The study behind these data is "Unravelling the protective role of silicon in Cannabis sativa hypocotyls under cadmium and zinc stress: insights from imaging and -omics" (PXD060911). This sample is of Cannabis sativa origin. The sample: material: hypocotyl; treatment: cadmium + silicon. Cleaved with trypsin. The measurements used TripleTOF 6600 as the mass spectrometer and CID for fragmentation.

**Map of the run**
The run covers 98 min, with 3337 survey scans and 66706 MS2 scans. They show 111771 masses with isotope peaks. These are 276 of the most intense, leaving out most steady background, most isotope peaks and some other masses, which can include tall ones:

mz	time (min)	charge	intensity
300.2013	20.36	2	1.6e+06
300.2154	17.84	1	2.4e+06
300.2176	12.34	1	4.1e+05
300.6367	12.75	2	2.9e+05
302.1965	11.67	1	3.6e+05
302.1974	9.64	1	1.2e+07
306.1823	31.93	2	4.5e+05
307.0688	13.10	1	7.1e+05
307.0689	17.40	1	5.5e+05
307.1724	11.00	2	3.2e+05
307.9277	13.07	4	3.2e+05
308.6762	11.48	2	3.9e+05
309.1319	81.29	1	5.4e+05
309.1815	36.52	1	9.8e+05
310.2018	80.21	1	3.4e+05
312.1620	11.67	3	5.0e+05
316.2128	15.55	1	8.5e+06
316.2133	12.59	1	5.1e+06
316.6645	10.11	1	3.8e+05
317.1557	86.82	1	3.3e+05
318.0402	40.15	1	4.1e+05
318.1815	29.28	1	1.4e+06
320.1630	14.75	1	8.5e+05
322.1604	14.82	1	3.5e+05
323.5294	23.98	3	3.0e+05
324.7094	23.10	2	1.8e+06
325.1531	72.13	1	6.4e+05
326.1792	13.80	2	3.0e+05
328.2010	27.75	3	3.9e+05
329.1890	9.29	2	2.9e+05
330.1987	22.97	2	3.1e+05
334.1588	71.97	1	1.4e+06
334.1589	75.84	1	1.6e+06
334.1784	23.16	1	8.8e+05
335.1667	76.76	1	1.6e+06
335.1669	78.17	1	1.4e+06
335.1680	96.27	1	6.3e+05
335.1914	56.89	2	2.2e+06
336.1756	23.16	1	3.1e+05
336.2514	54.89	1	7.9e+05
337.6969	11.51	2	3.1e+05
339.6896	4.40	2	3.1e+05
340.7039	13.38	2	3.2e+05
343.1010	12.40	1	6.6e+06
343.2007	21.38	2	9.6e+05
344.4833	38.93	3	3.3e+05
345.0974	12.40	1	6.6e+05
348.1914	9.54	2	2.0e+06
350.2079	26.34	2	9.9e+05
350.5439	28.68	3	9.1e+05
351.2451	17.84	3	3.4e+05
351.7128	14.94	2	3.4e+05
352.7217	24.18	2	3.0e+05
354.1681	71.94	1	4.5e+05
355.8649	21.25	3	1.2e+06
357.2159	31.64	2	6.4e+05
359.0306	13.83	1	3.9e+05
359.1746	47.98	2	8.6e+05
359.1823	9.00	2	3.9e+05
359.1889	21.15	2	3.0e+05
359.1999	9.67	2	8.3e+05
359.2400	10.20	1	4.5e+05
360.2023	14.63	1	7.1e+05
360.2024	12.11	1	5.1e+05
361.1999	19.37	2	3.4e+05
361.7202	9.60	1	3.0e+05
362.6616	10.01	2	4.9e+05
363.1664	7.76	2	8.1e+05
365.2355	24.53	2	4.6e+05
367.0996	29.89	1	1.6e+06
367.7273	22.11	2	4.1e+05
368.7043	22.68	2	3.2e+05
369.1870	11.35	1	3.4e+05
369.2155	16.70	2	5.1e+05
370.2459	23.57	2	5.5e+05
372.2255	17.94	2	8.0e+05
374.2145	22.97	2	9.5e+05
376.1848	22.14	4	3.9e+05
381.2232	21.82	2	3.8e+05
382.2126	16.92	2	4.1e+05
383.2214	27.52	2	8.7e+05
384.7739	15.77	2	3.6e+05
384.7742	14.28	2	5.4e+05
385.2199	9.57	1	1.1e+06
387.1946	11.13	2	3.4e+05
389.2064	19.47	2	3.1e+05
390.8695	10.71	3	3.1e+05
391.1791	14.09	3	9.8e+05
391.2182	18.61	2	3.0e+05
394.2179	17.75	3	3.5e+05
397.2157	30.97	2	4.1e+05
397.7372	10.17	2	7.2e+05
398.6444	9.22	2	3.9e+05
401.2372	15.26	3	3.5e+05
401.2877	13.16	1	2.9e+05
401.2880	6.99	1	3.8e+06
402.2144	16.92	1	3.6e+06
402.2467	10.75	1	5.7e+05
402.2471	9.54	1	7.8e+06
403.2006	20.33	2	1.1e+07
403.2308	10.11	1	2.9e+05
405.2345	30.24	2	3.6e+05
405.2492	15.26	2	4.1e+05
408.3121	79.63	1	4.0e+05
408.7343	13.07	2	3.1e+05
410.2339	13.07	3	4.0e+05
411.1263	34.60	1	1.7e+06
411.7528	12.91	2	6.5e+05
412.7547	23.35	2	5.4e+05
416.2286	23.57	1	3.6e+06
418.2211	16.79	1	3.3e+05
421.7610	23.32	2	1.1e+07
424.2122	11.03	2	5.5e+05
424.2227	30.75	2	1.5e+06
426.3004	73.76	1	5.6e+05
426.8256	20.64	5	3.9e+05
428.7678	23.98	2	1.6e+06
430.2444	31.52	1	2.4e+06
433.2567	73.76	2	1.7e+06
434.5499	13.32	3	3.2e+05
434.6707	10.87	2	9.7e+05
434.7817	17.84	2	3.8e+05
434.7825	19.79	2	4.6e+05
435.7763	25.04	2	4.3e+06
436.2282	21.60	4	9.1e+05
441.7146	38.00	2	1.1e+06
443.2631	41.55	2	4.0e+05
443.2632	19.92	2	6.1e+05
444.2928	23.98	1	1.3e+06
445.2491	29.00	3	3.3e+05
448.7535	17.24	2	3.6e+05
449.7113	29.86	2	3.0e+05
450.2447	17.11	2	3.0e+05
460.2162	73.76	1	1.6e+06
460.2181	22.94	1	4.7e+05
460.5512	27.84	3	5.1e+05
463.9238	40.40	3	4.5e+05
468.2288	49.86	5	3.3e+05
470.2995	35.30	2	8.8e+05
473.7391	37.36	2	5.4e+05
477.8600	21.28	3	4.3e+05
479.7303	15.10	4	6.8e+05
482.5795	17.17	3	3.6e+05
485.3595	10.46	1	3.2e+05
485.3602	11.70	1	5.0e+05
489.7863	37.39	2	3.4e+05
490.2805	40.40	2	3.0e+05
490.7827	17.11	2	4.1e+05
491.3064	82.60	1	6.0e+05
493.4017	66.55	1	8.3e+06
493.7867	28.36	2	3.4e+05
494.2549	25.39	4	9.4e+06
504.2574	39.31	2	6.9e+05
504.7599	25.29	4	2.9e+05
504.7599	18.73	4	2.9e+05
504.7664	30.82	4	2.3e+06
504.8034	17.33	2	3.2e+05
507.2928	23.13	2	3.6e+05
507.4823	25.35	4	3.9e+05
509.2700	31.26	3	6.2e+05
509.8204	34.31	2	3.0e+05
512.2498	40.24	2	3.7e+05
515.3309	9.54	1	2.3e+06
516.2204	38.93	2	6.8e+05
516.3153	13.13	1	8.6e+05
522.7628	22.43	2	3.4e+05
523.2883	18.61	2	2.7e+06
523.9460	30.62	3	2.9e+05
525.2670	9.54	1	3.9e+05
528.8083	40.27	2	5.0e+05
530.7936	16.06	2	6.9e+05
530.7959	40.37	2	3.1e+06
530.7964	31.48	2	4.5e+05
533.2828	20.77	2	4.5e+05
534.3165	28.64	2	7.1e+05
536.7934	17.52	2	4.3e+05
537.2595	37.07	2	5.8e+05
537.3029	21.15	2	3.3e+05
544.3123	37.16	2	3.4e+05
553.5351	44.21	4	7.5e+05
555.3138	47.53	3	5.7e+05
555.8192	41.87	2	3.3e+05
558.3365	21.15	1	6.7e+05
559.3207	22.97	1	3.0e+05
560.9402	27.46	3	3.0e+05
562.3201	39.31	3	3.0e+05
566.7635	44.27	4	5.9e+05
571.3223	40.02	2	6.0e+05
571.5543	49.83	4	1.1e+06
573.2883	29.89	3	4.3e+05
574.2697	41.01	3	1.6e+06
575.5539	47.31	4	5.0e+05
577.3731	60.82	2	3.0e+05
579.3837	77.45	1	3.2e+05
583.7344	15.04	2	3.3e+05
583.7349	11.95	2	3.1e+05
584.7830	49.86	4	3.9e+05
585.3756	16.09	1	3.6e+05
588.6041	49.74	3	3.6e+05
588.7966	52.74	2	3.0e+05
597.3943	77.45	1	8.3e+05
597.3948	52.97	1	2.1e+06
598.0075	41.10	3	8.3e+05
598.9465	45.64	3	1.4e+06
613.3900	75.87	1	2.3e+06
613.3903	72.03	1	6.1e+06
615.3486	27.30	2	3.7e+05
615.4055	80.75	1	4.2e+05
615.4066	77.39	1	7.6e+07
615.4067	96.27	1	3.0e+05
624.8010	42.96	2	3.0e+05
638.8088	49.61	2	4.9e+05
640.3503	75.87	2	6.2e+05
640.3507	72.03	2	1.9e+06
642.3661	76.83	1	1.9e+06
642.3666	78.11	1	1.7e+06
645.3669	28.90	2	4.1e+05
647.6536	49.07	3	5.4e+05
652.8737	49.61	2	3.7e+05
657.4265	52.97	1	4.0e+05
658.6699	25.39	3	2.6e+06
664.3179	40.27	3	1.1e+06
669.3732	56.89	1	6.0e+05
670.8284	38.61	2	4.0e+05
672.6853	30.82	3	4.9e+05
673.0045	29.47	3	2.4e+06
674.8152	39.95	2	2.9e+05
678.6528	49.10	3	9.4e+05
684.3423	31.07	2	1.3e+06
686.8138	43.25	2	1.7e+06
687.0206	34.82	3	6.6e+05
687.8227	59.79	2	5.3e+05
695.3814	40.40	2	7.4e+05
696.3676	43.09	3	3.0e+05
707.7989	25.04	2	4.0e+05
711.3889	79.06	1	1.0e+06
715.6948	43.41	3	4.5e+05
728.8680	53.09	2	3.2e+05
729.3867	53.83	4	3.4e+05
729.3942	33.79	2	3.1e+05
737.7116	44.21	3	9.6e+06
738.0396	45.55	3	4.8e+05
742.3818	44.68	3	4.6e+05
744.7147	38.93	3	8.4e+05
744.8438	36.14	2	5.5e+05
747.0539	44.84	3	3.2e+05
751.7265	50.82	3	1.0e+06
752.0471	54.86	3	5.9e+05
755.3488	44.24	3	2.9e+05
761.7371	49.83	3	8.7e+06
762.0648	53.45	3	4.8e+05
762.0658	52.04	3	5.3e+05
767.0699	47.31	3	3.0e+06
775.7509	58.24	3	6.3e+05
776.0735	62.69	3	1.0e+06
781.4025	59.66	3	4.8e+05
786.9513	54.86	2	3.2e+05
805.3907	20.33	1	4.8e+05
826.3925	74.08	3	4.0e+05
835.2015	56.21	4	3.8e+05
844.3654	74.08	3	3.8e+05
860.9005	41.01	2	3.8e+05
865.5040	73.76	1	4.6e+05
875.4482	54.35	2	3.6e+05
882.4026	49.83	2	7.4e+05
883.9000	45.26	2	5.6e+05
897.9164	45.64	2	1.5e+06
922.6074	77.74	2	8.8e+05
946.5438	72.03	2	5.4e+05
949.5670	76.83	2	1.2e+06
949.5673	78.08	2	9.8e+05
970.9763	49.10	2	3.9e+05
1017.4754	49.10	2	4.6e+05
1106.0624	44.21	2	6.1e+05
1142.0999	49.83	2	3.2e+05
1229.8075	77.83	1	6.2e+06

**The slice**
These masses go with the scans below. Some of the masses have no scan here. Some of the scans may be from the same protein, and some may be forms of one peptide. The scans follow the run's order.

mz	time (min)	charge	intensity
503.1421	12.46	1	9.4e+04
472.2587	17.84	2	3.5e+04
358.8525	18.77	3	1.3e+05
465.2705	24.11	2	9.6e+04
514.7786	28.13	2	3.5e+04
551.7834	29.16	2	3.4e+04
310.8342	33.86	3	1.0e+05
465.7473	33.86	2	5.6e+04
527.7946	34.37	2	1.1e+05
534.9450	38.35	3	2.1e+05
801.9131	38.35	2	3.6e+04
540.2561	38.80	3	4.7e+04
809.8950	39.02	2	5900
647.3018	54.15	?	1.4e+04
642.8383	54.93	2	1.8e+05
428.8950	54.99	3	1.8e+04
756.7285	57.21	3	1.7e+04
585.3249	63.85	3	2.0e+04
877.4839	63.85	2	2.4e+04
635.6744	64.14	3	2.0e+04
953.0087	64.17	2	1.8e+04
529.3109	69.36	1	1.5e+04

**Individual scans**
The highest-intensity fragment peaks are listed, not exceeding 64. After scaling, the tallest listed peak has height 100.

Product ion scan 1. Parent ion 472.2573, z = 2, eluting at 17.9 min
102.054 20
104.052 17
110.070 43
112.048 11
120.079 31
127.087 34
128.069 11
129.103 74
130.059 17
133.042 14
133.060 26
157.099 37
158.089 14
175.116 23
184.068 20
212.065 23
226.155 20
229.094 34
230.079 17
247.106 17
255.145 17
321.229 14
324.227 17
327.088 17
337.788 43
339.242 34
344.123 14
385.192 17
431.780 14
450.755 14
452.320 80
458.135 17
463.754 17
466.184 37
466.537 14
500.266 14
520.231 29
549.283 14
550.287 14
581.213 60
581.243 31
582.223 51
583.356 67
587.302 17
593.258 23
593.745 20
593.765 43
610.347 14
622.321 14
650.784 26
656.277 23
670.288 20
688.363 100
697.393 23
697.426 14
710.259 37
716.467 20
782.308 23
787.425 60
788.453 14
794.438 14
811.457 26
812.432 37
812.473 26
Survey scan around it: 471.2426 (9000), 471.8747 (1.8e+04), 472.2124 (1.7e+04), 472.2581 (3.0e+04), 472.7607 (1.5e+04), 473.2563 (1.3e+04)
Match: KPLLMNNN [very high]
Fragment assignments:
- 133.060: y1
- 247.106: y2
- 226.155: b2
- 339.242: b3
- 452.320: b4
- 583.356: b5
- 697.393: b6
- 811.457: b7
- 229.094: y2-H2O
- 230.079: y2-NH3
- 344.123: y3-NH3
- 321.229: b3-H2O
- 794.438: b7-NH3
- 324.227: internal PLL
- 104.052: Imm-M

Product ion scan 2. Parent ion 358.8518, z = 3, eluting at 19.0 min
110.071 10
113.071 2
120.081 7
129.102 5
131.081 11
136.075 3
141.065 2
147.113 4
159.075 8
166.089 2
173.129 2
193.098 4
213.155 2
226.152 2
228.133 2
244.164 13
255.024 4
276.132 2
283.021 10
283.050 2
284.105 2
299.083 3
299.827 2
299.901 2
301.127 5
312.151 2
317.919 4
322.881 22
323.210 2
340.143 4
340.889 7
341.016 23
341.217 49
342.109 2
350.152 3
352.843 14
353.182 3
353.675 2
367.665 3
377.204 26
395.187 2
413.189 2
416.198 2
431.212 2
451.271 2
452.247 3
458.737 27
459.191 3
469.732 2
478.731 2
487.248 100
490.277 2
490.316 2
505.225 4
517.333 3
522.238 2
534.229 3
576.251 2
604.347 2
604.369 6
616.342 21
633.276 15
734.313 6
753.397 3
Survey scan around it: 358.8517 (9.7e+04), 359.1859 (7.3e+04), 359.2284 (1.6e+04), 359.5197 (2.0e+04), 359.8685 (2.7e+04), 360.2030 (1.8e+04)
Match: TGYHFQPPK [very high]
Fragment assignments:
- 147.113: y1
- 244.164: y2
- 341.217: y3
- 616.342: y5
- 753.397: y6
- 377.204: y6²⁺
- 458.737: y7²⁺
- 487.248: y8²⁺
- 159.075: b2
- 459.191: b4
- 734.313: b6
- 367.665: b6²⁺
- 416.198: b7²⁺
- 129.102: y1-H2O
- 226.152: y2-H2O
- 452.247: y4-NH3
- 478.731: y8-NH3²⁺
- 141.065: b2-H2O
- 131.081: a2
- 352.843: parent-H2O³⁺
- 276.132: internal FQ
- 301.127: internal YH
- 413.189: internal HFQ
- 576.251: internal YHFQ
- 110.071: Imm-H
- 120.081: Imm-F
- 136.075: Imm-Y

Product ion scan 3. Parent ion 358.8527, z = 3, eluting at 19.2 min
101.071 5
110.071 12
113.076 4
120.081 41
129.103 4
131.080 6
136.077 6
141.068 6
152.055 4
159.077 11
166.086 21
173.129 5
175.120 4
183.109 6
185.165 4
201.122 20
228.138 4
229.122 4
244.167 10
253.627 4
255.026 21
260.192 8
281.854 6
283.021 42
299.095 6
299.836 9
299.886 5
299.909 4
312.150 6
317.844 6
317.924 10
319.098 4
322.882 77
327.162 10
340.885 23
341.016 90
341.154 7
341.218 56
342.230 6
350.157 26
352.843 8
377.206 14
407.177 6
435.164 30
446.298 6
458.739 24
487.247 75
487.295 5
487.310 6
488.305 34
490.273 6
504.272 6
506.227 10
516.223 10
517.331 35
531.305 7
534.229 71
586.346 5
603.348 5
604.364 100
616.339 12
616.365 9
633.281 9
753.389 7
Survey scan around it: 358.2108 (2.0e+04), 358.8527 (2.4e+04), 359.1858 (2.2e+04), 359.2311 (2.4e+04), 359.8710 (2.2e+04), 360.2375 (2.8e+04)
The same precursor as scan 2 and at about the same time. Shared peaks include scan 2's b2, y2, y3, y5, y6²⁺, y7²⁺ and y8²⁺.
Match: TGYHFQPPK [very high]
Fragment assignments:
- 244.167: y2
- 341.218: y3
- 616.339: y5
- 377.206: y6²⁺
- 458.739: y7²⁺
- 487.247: y8²⁺
- 159.077: b2
- 129.103: y1-H2O
- 141.068: b2-H2O
- 131.080: a2
- 352.843: parent-H2O³⁺
- 101.071: Imm-Q
- 110.071: Imm-H
- 120.081: Imm-F
- 136.077: Imm-Y

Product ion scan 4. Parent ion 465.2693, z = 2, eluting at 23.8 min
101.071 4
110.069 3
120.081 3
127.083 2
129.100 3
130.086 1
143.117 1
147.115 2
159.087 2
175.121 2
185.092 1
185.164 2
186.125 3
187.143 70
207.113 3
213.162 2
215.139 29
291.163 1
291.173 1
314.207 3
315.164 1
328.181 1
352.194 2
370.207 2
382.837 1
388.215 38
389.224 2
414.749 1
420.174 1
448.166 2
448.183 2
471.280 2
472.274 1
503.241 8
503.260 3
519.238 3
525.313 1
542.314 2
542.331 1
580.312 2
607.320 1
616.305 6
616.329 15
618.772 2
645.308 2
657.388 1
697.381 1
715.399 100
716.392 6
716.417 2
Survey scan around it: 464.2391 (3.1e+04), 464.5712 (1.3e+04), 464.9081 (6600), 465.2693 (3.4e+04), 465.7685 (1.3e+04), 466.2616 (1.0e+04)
Match: TIVLDPSGK [very high]
Fragment assignments:
- 147.115: y1
- 291.163: y3
- 388.215: y4
- 503.241: y5
- 616.329: y6
- 715.399: y7
- 414.749: y8²⁺
- 215.139: b2
- 314.207: b3
- 542.314: b5
- 129.100: y1-H2O
- 130.086: y1-NH3
- 186.125: y2-H2O
- 370.207: y4-H2O
- 697.381: y7-H2O
- 187.143: a2
- 185.092: internal PS

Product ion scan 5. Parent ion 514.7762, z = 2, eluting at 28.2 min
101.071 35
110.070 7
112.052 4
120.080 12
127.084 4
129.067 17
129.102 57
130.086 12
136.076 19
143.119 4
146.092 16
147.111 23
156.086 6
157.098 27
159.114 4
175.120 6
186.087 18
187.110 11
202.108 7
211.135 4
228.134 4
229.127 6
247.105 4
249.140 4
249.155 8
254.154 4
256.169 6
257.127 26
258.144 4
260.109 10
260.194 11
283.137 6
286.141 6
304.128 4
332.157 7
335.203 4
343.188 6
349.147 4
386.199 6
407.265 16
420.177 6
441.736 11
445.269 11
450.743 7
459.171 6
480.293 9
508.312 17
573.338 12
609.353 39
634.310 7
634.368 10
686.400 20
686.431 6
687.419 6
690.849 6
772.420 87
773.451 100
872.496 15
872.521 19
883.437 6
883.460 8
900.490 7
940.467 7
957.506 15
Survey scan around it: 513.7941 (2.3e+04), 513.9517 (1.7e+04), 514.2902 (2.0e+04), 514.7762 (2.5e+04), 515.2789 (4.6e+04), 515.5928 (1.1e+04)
Match: AGQYTTFIK [very high]
Fragment assignments:
- 147.111: y1
- 260.194: y2
- 407.265: y3
- 508.312: y4
- 609.353: y5
- 772.420: y6
- 900.490: y7
- 450.743: y7²⁺
- 957.506: y8
- 129.067: b2
- 257.127: b3
- 129.102: y1-H2O
- 130.086: y1-NH3
- 883.460: y7-NH3
- 441.736: y7-H2O²⁺
- 940.467: y8-NH3
- 101.071: a2
- 229.127: a3
- 186.087: internal GQ
- 120.080: Imm-F
- 136.076: Imm-Y

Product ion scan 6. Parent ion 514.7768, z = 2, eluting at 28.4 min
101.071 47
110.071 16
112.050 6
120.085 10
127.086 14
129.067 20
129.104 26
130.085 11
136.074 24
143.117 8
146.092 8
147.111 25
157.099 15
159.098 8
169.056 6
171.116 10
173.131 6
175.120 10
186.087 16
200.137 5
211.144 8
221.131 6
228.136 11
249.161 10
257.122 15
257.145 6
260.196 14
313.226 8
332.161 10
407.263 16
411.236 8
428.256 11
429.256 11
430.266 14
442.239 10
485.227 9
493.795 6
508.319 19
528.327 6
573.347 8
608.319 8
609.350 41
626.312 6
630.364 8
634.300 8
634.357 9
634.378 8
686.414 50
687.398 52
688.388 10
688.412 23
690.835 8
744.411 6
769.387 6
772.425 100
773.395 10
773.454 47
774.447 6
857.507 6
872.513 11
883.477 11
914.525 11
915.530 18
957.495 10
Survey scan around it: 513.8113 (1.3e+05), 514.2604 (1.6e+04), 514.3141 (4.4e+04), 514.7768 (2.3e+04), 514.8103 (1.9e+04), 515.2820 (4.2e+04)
The same precursor as scan 5 and at about the same time. Shared peaks include scan 5's b3, y1, y2, y3, y4, y5, y6 and y8.
Match: AGQYTTFIK [very high]
Fragment assignments:
- 147.111: y1
- 260.196: y2
- 407.263: y3
- 508.319: y4
- 609.350: y5
- 772.425: y6
- 957.495: y8
- 129.067: b2
- 257.122: b3
- 130.085: y1-NH3
- 442.239: y7-NH3²⁺
- 101.071: a2
- 136.074: Imm-Y

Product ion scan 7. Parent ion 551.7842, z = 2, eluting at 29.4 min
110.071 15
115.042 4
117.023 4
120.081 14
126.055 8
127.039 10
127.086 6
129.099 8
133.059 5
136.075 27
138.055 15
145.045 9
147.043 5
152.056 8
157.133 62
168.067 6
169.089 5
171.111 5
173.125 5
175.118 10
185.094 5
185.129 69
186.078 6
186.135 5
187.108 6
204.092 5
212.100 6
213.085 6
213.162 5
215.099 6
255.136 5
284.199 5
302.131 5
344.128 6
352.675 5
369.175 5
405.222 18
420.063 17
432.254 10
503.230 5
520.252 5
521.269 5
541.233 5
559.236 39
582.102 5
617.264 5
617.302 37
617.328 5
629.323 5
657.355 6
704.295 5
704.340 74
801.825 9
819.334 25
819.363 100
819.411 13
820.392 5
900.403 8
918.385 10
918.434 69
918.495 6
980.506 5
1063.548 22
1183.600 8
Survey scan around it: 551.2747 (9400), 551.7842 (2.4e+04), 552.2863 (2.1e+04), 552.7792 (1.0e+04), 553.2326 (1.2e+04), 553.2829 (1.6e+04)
Match: ALVDSPDMVR [very high]
Fragment assignments:
- 175.118: y1
- 405.222: y3
- 520.252: y4
- 617.302: y5
- 704.340: y6
- 352.675: y6²⁺
- 819.363: y7
- 918.434: y8
- 185.129: b2
- 284.199: b3
- 503.230: y4-NH3
- 157.133: a2
- 213.085: internal PD
- 302.131: internal VDS
- 344.128: internal PDM

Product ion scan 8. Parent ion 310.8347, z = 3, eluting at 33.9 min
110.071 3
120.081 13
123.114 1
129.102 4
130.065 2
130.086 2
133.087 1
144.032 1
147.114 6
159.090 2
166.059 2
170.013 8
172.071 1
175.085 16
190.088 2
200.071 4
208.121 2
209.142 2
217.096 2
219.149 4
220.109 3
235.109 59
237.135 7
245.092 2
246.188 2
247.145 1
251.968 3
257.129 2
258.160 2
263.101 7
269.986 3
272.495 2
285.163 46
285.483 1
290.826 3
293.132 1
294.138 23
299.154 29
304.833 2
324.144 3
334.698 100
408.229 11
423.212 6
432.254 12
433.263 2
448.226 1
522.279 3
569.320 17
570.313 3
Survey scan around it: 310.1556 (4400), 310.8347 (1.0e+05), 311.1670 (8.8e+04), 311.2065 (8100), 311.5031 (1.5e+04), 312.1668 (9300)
Match: DFVHWVK [very high]
Fragment assignments:
- 147.114: y1
- 432.254: y3
- 569.320: y4
- 285.163: y4²⁺
- 334.698: y5²⁺
- 408.229: y6²⁺
- 263.101: b2
- 129.102: y1-H2O
- 130.086: y1-NH3
- 208.121: y3-NH3²⁺
- 245.092: b2-H2O
- 235.109: a2
- 304.833: parent-H2O³⁺
- 209.142: internal VH-CO
- 219.149: internal FV-CO
- 237.135: internal VH
- 247.145: internal FV
- 324.144: internal HW
- 423.212: internal VHW
- 522.279: internal VHWV
- 110.071: Imm-H
- 120.081: Imm-F
- 159.090: Imm-W

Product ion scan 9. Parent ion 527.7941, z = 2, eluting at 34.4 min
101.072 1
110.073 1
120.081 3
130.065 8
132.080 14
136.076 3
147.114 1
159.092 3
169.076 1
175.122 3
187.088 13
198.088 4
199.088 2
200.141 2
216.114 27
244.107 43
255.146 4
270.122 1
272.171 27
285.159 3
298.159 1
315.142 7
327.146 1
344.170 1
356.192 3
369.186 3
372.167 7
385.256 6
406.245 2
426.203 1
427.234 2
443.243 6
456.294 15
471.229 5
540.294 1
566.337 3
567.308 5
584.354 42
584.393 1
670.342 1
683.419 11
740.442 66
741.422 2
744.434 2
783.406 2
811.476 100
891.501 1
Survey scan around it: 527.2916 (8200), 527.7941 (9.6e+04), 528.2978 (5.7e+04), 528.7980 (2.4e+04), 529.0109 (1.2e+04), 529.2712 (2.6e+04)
Match: GWAGVQAIPR [very high]
Fragment assignments:
- 175.122: y1
- 272.171: y2
- 385.256: y3
- 456.294: y4
- 584.354: y5
- 683.419: y6
- 740.442: y7
- 811.476: y8
- 406.245: y8²⁺
- 244.107: b2
- 315.142: b3
- 372.167: b4
- 471.229: b5
- 670.342: b7
- 783.406: b8
- 255.146: y2-NH3
- 216.114: a2
- 344.170: a4
- 443.243: a5
- 356.192: internal AGVQ
- 101.072: Imm-Q
- 159.092: Imm-W

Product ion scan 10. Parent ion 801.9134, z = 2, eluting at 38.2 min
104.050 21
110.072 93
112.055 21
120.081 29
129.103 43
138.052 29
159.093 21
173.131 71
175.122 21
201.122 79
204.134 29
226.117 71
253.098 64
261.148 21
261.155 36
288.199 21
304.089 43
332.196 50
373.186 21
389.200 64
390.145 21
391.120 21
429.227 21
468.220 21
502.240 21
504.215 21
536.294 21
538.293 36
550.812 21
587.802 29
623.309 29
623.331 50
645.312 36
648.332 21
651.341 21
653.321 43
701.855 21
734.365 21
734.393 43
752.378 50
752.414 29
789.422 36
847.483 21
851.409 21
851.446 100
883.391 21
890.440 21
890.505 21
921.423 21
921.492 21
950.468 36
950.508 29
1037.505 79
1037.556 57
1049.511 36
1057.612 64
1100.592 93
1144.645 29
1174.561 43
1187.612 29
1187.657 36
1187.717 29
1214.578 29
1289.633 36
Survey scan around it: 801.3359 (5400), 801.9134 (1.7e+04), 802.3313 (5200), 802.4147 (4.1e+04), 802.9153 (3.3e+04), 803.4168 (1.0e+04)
Match: SLIDHSVVESFGAGGK [very high]
Fragment assignments:
- 204.134: y2
- 261.155: y3
- 332.196: y4
- 623.309: y7
- 851.409: y9
- 950.508: y10
- 587.802: y12²⁺
- 1289.633: y13
- 645.312: y13²⁺
- 701.855: y14²⁺
- 201.122: b2
- 429.227: b4
- 653.321: b6
- 851.446: b8
- 129.103: y1-H2O
- 734.393: b7-H2O
- 1049.511: b10-H2O
- 173.131: a2
- 110.072: Imm-H
- 120.081: Imm-F

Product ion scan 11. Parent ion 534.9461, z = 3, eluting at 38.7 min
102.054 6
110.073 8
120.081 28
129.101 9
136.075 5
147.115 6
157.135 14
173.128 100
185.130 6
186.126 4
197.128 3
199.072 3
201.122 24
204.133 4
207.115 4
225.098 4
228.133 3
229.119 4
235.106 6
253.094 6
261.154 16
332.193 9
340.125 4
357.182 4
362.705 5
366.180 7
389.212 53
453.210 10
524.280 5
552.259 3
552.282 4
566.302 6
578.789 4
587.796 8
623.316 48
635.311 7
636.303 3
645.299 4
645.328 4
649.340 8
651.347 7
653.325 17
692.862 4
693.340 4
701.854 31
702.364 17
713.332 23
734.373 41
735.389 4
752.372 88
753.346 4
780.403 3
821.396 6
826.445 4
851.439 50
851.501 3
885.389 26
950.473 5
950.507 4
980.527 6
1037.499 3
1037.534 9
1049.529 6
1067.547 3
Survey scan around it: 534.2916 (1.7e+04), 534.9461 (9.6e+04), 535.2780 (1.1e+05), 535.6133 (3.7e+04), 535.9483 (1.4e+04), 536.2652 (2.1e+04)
The same neutral mass as scan 10, in a different charge state and at about the same time. Recurring here: scan 10's y2, y3, y4, y7, y10, y12²⁺, y13²⁺ and y14²⁺.
Match: SLIDHSVVESFGAGGK [very high]
Fragment assignments:
- 147.115: y1
- 204.133: y2
- 261.154: y3
- 332.193: y4
- 389.212: y5
- 623.316: y7
- 752.372: y8
- 851.439: y9
- 950.507: y10
- 1037.534: y11
- 587.796: y12²⁺
- 645.299: y13²⁺
- 701.854: y14²⁺
- 201.122: b2
- 566.302: b5
- 653.325: b6
- 1067.547: b10
- 129.101: y1-H2O
- 186.126: y2-H2O
- 578.789: y12-H2O²⁺
- 636.303: y13-H2O²⁺
- 693.340: y14-NH3²⁺
- 635.311: b6-H2O
- 734.373: b7-H2O
- 1049.529: b10-H2O
- 173.128: a2
- 207.115: internal SF-CO
- 225.098: internal HS
- 229.119: internal ID
- 235.106: internal SF
- 253.094: internal DH
- 340.125: internal DHS
- 366.180: internal IDH
- 453.210: internal IDHS
- 102.054: Imm-E
- 110.073: Imm-H
- 120.081: Imm-F

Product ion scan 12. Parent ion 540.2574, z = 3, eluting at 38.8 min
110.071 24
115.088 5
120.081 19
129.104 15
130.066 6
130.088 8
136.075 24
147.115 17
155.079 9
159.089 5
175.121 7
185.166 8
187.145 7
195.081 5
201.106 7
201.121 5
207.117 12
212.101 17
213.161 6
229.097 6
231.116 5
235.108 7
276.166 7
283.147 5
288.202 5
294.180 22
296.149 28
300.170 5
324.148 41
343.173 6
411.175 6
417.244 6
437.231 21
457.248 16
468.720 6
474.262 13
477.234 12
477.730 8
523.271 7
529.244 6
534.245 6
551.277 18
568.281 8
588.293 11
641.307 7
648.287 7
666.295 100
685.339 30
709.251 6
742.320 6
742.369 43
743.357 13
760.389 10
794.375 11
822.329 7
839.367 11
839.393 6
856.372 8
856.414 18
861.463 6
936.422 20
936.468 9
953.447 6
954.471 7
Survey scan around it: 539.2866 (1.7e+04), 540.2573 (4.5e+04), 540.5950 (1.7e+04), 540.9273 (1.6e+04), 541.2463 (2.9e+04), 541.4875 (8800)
Match: HWINDPNGPMYFK [very high]
Fragment assignments:
- 147.115: y1
- 294.180: y2
- 457.248: y3
- 588.293: y4
- 685.339: y5
- 343.173: y5²⁺
- 742.369: y6
- 856.414: y7
- 953.447: y8
- 477.234: y8²⁺
- 324.148: b2
- 437.231: b3
- 551.277: b4
- 666.295: b5
- 129.104: y1-H2O
- 130.088: y1-NH3
- 839.367: y7-NH3
- 936.422: y8-NH3
- 468.720: y8-NH3²⁺
- 648.287: b5-H2O
- 296.149: a2
- 534.245: parent-H2O³⁺
- 529.244: internal WIND
- 110.071: Imm-H
- 120.081: Imm-F
- 136.075: Imm-Y
- 159.089: Imm-W

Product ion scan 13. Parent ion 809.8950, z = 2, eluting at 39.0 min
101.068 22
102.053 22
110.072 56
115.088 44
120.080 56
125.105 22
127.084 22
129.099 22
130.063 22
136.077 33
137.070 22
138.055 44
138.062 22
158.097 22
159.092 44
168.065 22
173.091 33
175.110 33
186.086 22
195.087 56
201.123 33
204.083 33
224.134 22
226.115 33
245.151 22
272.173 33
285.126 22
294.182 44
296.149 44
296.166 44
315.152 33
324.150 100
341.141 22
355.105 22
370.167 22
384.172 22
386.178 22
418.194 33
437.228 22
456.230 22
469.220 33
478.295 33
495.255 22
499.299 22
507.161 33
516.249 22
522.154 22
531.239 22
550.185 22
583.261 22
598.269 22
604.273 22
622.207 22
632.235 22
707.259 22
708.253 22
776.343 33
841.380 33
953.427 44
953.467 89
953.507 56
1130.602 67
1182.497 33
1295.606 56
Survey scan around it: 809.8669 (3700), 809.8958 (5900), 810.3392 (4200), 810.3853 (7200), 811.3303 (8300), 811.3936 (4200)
Same neutral mass as scan 12, at another charge and at about the same time. Recurring here: scan 12's b2, b3, y2 and y8.
Match: HWINDPNGPMYFK [moderate]
Fragment assignments:
- 294.182: y2
- 953.467: y8
- 1295.606: y11
- 324.150: b2
- 437.228: b3
- 583.261: y10-NH3²⁺
- 296.149: a2
- 110.072: Imm-H
- 120.080: Imm-F
- 136.077: Imm-Y
- 159.092: Imm-W

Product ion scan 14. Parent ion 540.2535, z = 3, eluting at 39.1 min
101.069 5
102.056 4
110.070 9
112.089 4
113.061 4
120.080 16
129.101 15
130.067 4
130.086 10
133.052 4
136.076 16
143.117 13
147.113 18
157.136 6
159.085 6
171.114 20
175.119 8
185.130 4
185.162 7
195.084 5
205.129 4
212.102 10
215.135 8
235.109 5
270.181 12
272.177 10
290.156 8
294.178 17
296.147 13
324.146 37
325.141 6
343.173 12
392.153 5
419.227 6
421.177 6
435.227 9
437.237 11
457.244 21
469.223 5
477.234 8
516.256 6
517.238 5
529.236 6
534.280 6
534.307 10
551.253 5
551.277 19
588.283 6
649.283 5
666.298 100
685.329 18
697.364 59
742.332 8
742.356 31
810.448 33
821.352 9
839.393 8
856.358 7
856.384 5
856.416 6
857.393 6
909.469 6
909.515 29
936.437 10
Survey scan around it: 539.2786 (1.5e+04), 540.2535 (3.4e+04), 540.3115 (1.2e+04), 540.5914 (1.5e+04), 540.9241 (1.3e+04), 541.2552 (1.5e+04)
Same precursor as scan 12 and at about the same time. The peaks in common include that scan's y2, y3, y4, y5, y5²⁺, y6, y7 and y8²⁺.
Match: HWINDPNGPMYFK [very high]
Fragment assignments:
- 147.113: y1
- 294.178: y2
- 457.244: y3
- 588.283: y4
- 685.329: y5
- 343.173: y5²⁺
- 742.356: y6
- 856.416: y7
- 477.234: y8²⁺
- 324.146: b2
- 437.237: b3
- 551.277: b4
- 666.298: b5
- 129.101: y1-H2O
- 130.086: y1-NH3
- 936.437: y8-NH3
- 419.227: b3-H2O
- 649.283: b5-NH3
- 325.141: b5-NH3²⁺
- 296.147: a2
- 212.102: internal PN
- 110.070: Imm-H
- 120.080: Imm-F
- 136.076: Imm-Y

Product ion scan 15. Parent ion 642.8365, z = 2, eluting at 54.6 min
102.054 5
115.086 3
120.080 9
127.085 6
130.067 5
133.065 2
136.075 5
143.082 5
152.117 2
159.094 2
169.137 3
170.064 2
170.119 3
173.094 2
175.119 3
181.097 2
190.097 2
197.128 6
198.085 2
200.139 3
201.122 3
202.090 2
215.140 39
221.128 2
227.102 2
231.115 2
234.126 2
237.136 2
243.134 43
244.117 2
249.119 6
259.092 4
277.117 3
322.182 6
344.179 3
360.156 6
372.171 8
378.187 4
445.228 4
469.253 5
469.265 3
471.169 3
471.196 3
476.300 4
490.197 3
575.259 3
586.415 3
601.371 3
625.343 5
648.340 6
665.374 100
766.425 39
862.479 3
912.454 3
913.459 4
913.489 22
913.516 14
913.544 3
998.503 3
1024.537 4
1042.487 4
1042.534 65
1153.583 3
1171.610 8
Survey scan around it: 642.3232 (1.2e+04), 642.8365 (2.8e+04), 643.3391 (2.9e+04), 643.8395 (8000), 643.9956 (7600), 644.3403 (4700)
Match: LEEFTPVFFR [very high]
Fragment assignments:
- 175.119: y1
- 322.182: y2
- 469.253: y3
- 665.374: y5
- 766.425: y6
- 913.489: y7
- 1042.534: y8
- 243.134: b2
- 372.171: b3
- 648.340: y5-NH3
- 1024.537: y8-H2O
- 1153.583: y9-H2O
- 215.140: a2
- 344.179: a3
- 197.128: internal PV
- 259.092: internal EE
- 277.117: internal EF
- 102.054: Imm-E
- 120.080: Imm-F

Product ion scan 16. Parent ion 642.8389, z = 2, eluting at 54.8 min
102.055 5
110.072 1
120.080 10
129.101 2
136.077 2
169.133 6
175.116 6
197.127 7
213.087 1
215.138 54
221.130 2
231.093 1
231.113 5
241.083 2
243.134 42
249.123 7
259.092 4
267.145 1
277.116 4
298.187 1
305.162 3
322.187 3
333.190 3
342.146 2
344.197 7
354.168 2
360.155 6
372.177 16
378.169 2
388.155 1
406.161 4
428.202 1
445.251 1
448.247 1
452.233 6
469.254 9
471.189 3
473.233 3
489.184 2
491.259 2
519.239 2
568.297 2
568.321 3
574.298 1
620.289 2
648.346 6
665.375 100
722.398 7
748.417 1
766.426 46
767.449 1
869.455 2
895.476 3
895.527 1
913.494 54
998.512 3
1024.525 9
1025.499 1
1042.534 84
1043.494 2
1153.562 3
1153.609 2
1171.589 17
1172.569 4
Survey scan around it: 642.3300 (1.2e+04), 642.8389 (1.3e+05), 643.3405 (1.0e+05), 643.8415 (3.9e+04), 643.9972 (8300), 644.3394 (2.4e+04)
The same precursor as scan 15 and at about the same time. The peaks in common include scan 15's b3, y1, y2, y3, y5, y6, y7 and y8.
Match: LEEFTPVFFR [very high]
Fragment assignments:
- 175.116: y1
- 322.187: y2
- 469.254: y3
- 568.321: y4
- 665.375: y5
- 333.190: y5²⁺
- 766.426: y6
- 913.494: y7
- 1042.534: y8
- 1171.589: y9
- 243.134: b2
- 372.177: b3
- 519.239: b4
- 620.289: b5
- 305.162: y2-NH3
- 452.233: y3-NH3
- 648.346: y5-NH3
- 748.417: y6-H2O
- 895.476: y7-H2O
- 448.247: y7-H2O²⁺
- 1024.525: y8-H2O
- 1025.499: y8-NH3
- 1153.562: y9-H2O
- 354.168: b3-H2O
- 215.138: a2
- 169.133: internal PV-CO
- 197.127: internal PV
- 221.130: internal FT-CO
- 231.113: internal FT-H2O
- 241.083: internal EE-H2O
- 249.123: internal FT
- 259.092: internal EE
- 277.116: internal EF
- 344.197: internal PVF
- 406.161: internal EEF
- 102.055: Imm-E
- 120.080: Imm-F

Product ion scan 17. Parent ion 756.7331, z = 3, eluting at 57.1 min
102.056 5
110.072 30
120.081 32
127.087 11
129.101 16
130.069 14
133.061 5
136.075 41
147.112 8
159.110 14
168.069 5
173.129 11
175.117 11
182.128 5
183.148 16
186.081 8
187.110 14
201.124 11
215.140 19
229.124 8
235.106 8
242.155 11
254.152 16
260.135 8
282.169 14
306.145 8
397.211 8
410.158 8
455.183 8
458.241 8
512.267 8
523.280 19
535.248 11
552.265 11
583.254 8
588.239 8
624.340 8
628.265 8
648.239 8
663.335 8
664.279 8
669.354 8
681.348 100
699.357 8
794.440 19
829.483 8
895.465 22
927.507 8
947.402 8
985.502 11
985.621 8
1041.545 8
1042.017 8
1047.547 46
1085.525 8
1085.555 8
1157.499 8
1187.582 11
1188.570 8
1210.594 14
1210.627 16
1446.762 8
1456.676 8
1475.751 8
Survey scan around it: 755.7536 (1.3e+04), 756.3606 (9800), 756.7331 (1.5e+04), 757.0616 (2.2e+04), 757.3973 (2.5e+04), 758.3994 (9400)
Match: VSLDLTRFDYYTIGTYNVK [high]
Fragment assignments:
- 147.112: y1
- 523.280: y4
- 624.340: y5
- 681.348: y6
- 794.440: y7
- 1041.545: y17²⁺
- 187.110: b2
- 1047.547: b9
- 1210.594: b10
- 129.101: y1-H2O
- 663.335: y6-H2O
- 397.211: b4-H2O
- 159.110: a2
- 120.081: Imm-F
- 136.075: Imm-Y

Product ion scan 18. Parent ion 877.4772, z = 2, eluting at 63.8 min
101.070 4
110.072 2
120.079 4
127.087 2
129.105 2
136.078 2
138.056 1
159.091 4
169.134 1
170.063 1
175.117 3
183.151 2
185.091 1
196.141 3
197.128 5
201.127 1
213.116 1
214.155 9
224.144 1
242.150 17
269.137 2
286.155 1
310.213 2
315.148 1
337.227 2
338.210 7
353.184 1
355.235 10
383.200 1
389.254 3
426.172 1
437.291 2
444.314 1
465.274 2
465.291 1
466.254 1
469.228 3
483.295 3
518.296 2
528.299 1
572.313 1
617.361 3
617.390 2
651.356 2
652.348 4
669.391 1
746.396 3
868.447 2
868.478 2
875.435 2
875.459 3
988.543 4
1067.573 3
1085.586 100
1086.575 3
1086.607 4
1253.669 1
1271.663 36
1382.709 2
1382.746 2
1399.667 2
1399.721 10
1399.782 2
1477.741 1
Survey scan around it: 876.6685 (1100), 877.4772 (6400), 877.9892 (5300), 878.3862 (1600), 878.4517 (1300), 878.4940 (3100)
Match: QLLQWPIEEVETLR [very high]
Fragment assignments:
- 175.117: y1
- 389.254: y3
- 518.296: y4
- 617.361: y5
- 746.396: y6
- 875.435: y7
- 988.543: y8
- 1085.586: y9
- 1271.663: y10
- 1399.721: y11
- 242.150: b2
- 355.235: b3
- 483.295: b4
- 1067.573: y9-H2O
- 1253.669: y10-H2O
- 1382.709: y11-NH3
- 337.227: b3-H2O
- 338.210: b3-NH3
- 465.274: b4-H2O
- 651.356: b5-H2O
- 652.348: b5-NH3
- 101.070: a1
- 214.155: a2
- 868.478: parent-H2O²⁺
- 469.228: internal PIEE
- 159.091: Imm-W

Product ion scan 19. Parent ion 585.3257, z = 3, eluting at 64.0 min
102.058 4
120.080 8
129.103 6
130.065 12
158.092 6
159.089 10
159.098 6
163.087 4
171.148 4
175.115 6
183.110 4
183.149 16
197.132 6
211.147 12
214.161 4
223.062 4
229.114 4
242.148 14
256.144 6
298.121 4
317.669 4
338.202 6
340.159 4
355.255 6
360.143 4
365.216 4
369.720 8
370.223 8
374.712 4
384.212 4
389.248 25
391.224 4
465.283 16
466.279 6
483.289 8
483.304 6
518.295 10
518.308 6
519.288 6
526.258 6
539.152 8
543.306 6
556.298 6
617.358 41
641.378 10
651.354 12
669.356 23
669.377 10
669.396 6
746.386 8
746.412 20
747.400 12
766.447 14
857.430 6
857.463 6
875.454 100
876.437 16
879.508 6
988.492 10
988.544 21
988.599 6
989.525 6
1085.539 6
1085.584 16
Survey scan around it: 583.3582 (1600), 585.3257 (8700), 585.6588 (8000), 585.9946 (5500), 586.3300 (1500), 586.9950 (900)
The same neutral mass as scan 18, at another charge and at about the same time. Recurring here: scan 18's b4, y3, y4, y5, y6, y7, y8 and y9.
Match: QLLQWPIEEVETLR [very high]
Fragment assignments:
- 389.248: y3
- 518.295: y4
- 617.358: y5
- 746.412: y6
- 875.454: y7
- 988.544: y8
- 1085.584: y9
- 543.306: y9²⁺
- 242.148: b2
- 483.289: b4
- 669.377: b5
- 879.508: b7
- 158.092: y1-NH3
- 857.430: y7-H2O
- 338.202: b3-NH3
- 465.283: b4-H2O
- 651.354: b5-H2O
- 641.378: a5
- 159.089: Imm-W

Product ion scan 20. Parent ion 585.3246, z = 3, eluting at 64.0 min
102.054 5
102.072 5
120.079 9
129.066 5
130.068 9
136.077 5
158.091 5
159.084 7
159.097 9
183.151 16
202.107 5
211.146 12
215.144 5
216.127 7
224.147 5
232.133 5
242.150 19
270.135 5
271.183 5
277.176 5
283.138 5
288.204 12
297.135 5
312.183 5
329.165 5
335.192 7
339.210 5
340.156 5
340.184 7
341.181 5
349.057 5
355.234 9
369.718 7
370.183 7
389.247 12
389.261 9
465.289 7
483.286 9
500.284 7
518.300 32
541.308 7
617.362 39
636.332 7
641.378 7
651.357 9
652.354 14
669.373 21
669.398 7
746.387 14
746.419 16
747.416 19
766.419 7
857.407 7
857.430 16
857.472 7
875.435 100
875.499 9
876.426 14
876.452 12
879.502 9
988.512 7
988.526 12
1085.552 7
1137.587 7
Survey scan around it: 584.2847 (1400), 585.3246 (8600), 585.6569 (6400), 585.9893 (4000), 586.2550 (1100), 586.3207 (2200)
Same precursor as scan 19 and at about the same time. The peaks in common include scan 19's b4, b5, b7, y3, y4, y5, y7 and y8.
Match: QLLQWPIEEVETLR [very high]
Fragment assignments:
- 288.204: y2
- 389.247: y3
- 518.300: y4
- 617.362: y5
- 746.387: y6
- 875.435: y7
- 988.526: y8
- 636.332: y10²⁺
- 242.150: b2
- 355.234: b3
- 483.286: b4
- 669.373: b5
- 766.419: b6
- 879.502: b7
- 1137.587: b9
- 158.091: y1-NH3
- 500.284: y4-H2O
- 857.430: y7-H2O
- 465.289: b4-H2O
- 651.357: b5-H2O
- 652.354: b5-NH3
- 641.378: a5
- 340.184: internal PIE
- 541.308: internal LLQW
- 102.054: Imm-E

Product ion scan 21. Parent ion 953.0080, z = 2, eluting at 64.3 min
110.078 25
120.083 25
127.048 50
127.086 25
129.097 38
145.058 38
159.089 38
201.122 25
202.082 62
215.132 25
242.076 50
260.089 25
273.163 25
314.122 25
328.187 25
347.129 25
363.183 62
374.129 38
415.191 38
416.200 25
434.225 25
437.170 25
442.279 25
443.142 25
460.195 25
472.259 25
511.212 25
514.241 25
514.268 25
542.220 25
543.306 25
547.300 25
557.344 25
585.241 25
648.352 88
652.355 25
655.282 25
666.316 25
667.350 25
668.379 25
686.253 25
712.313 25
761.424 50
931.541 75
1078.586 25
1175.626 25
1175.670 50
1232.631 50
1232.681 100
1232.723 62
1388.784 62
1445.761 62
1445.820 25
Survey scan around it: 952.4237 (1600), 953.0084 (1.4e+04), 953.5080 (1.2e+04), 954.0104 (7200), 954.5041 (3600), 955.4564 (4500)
Match: GSDISGGVGPFGLLTLASEK [very high]
Fragment assignments:
- 363.183: y3
- 434.225: y4
- 547.300: y5
- 648.352: y6
- 761.424: y7
- 931.541: y9
- 1175.670: y11
- 1232.681: y12
- 1388.784: y14
- 1445.820: y15
- 145.058: b2
- 260.089: b3
- 460.195: b5
- 127.048: b2-H2O
- 242.076: b3-H2O
- 712.313: b9-H2O
- 202.082: internal SGG
- 120.083: Imm-F

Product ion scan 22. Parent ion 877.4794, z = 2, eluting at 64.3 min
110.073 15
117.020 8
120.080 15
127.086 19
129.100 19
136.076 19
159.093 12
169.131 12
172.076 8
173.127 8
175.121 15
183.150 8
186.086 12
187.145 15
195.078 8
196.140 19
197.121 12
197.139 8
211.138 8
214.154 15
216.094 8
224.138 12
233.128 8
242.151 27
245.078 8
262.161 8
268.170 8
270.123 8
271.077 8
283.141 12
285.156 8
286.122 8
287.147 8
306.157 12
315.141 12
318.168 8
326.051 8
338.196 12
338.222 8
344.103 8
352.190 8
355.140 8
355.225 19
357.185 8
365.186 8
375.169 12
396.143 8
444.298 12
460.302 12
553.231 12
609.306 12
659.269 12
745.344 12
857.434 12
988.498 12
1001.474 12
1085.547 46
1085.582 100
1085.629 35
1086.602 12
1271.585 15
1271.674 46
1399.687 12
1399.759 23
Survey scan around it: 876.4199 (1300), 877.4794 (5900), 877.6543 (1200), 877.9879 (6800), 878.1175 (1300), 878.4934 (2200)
Same precursor as scan 18. Shared peaks include scan 18's b2, y1, y9 and y10.
Match: QLLQWPIEEVETLR [high]
Fragment assignments:
- 175.121: y1
- 1085.582: y9
- 1271.674: y10
- 242.151: b2
- 857.434: y7-H2O
- 224.138: b2-H2O
- 214.154: a2
- 159.093: Imm-W

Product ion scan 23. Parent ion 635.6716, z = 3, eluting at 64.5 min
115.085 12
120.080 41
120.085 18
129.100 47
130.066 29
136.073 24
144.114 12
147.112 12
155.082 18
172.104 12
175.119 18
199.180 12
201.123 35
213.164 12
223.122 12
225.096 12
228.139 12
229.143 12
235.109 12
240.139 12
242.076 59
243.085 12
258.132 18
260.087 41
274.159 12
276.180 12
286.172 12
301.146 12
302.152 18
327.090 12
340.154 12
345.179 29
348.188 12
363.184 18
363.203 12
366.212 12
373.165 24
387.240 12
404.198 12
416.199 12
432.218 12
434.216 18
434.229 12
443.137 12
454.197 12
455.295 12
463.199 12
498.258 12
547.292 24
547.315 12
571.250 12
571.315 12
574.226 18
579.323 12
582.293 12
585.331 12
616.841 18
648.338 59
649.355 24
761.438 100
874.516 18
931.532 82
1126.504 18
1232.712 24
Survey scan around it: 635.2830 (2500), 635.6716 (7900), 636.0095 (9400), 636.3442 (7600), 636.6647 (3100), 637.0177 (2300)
The same neutral mass as scan 21, at another charge and at about the same time. Recurring here: that scan's b3, y3, y4, y7 and y9.
Match: GSDISGGVGPFGLLTLASEK [very high]
Fragment assignments:
- 147.112: y1
- 363.184: y3
- 434.229: y4
- 547.315: y5
- 274.159: y5²⁺
- 761.438: y7
- 874.516: y8
- 931.532: y9
- 1232.712: y12
- 616.841: y12²⁺
- 260.087: b3
- 373.165: b4
- 129.100: y1-H2O
- 130.066: y2-NH3²⁺
- 345.179: y3-H2O
- 579.323: y11-H2O²⁺
- 242.076: b3-H2O
- 155.082: internal GP
- 201.123: internal IS
- 286.172: internal TLA
- 120.080: Imm-F

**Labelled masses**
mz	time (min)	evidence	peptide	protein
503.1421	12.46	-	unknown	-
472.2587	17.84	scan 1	KPLLMNNN	Beta-fructofuranosidase (A0A803QKE4)
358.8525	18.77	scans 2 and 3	TGYHFQPPK	Beta-fructofuranosidase (A0A803QKE4)
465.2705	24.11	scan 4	TIVLDPSGK	Beta-fructofuranosidase (A0A803QKE4)
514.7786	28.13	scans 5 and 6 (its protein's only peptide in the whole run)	AGQYTTFIK	FAS1 domain-containing protein (A0AB40ECW0) (rests on one peptide)
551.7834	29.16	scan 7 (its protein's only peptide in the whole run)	ALVDSPDMVR	Large ribosomal subunit protein eL14 domain-containing protein (A0A7J6F744) (rests on one peptide)
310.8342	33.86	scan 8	DFVHWVK	Beta-fructofuranosidase (A0A803QKE4)
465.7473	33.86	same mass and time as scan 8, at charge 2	DFVHWVK	Beta-fructofuranosidase (A0A803QKE4)
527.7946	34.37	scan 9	GWAGVQAIPR	Beta-fructofuranosidase (A0A803QKE4)
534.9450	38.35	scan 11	SLIDHSVVESFGAGGK	Beta-fructofuranosidase (A0A803QKE4)
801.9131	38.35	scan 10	SLIDHSVVESFGAGGK	Beta-fructofuranosidase (A0A803QKE4)
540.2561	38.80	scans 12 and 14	HWINDPNGPMYFK	Beta-fructofuranosidase (A0A803QKE4)
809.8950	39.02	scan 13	HWINDPNGPMYFK (uncertain)	Beta-fructofuranosidase (A0A803QKE4), if the peptide is right
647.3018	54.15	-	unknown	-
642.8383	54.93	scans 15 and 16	LEEFTPVFFR	Beta-fructofuranosidase (A0A803QKE4)
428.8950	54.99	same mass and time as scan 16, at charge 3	LEEFTPVFFR	Beta-fructofuranosidase (A0A803QKE4)
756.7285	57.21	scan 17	VSLDLTRFDYYTIGTYNVK	Beta-fructofuranosidase (A0A803QKE4)
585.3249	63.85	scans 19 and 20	QLLQWPIEEVETLR	Beta-fructofuranosidase (A0A803QKE4)
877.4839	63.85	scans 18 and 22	QLLQWPIEEVETLR	Beta-fructofuranosidase (A0A803QKE4)
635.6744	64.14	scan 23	GSDISGGVGPFGLLTLASEK	Beta-fructofuranosidase (A0A803QKE4)
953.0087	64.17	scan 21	GSDISGGVGPFGLLTLASEK	Beta-fructofuranosidase (A0A803QKE4)
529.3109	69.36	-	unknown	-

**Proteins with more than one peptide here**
- Scans 1, 2, 3, 4, 8, 9, 10, 11, 12, 14, 15, 16, 17, 18, 19, 20, 21, 22 and 23: 11 peptides of Beta-fructofuranosidase (LOC115699684, A0A803QKE4). These scans cover residues 52-73, 222-228, 274-292, 349-381, 441-470, 518-533 and 574-581 of its 581 residues. Scan 13 may belong here too.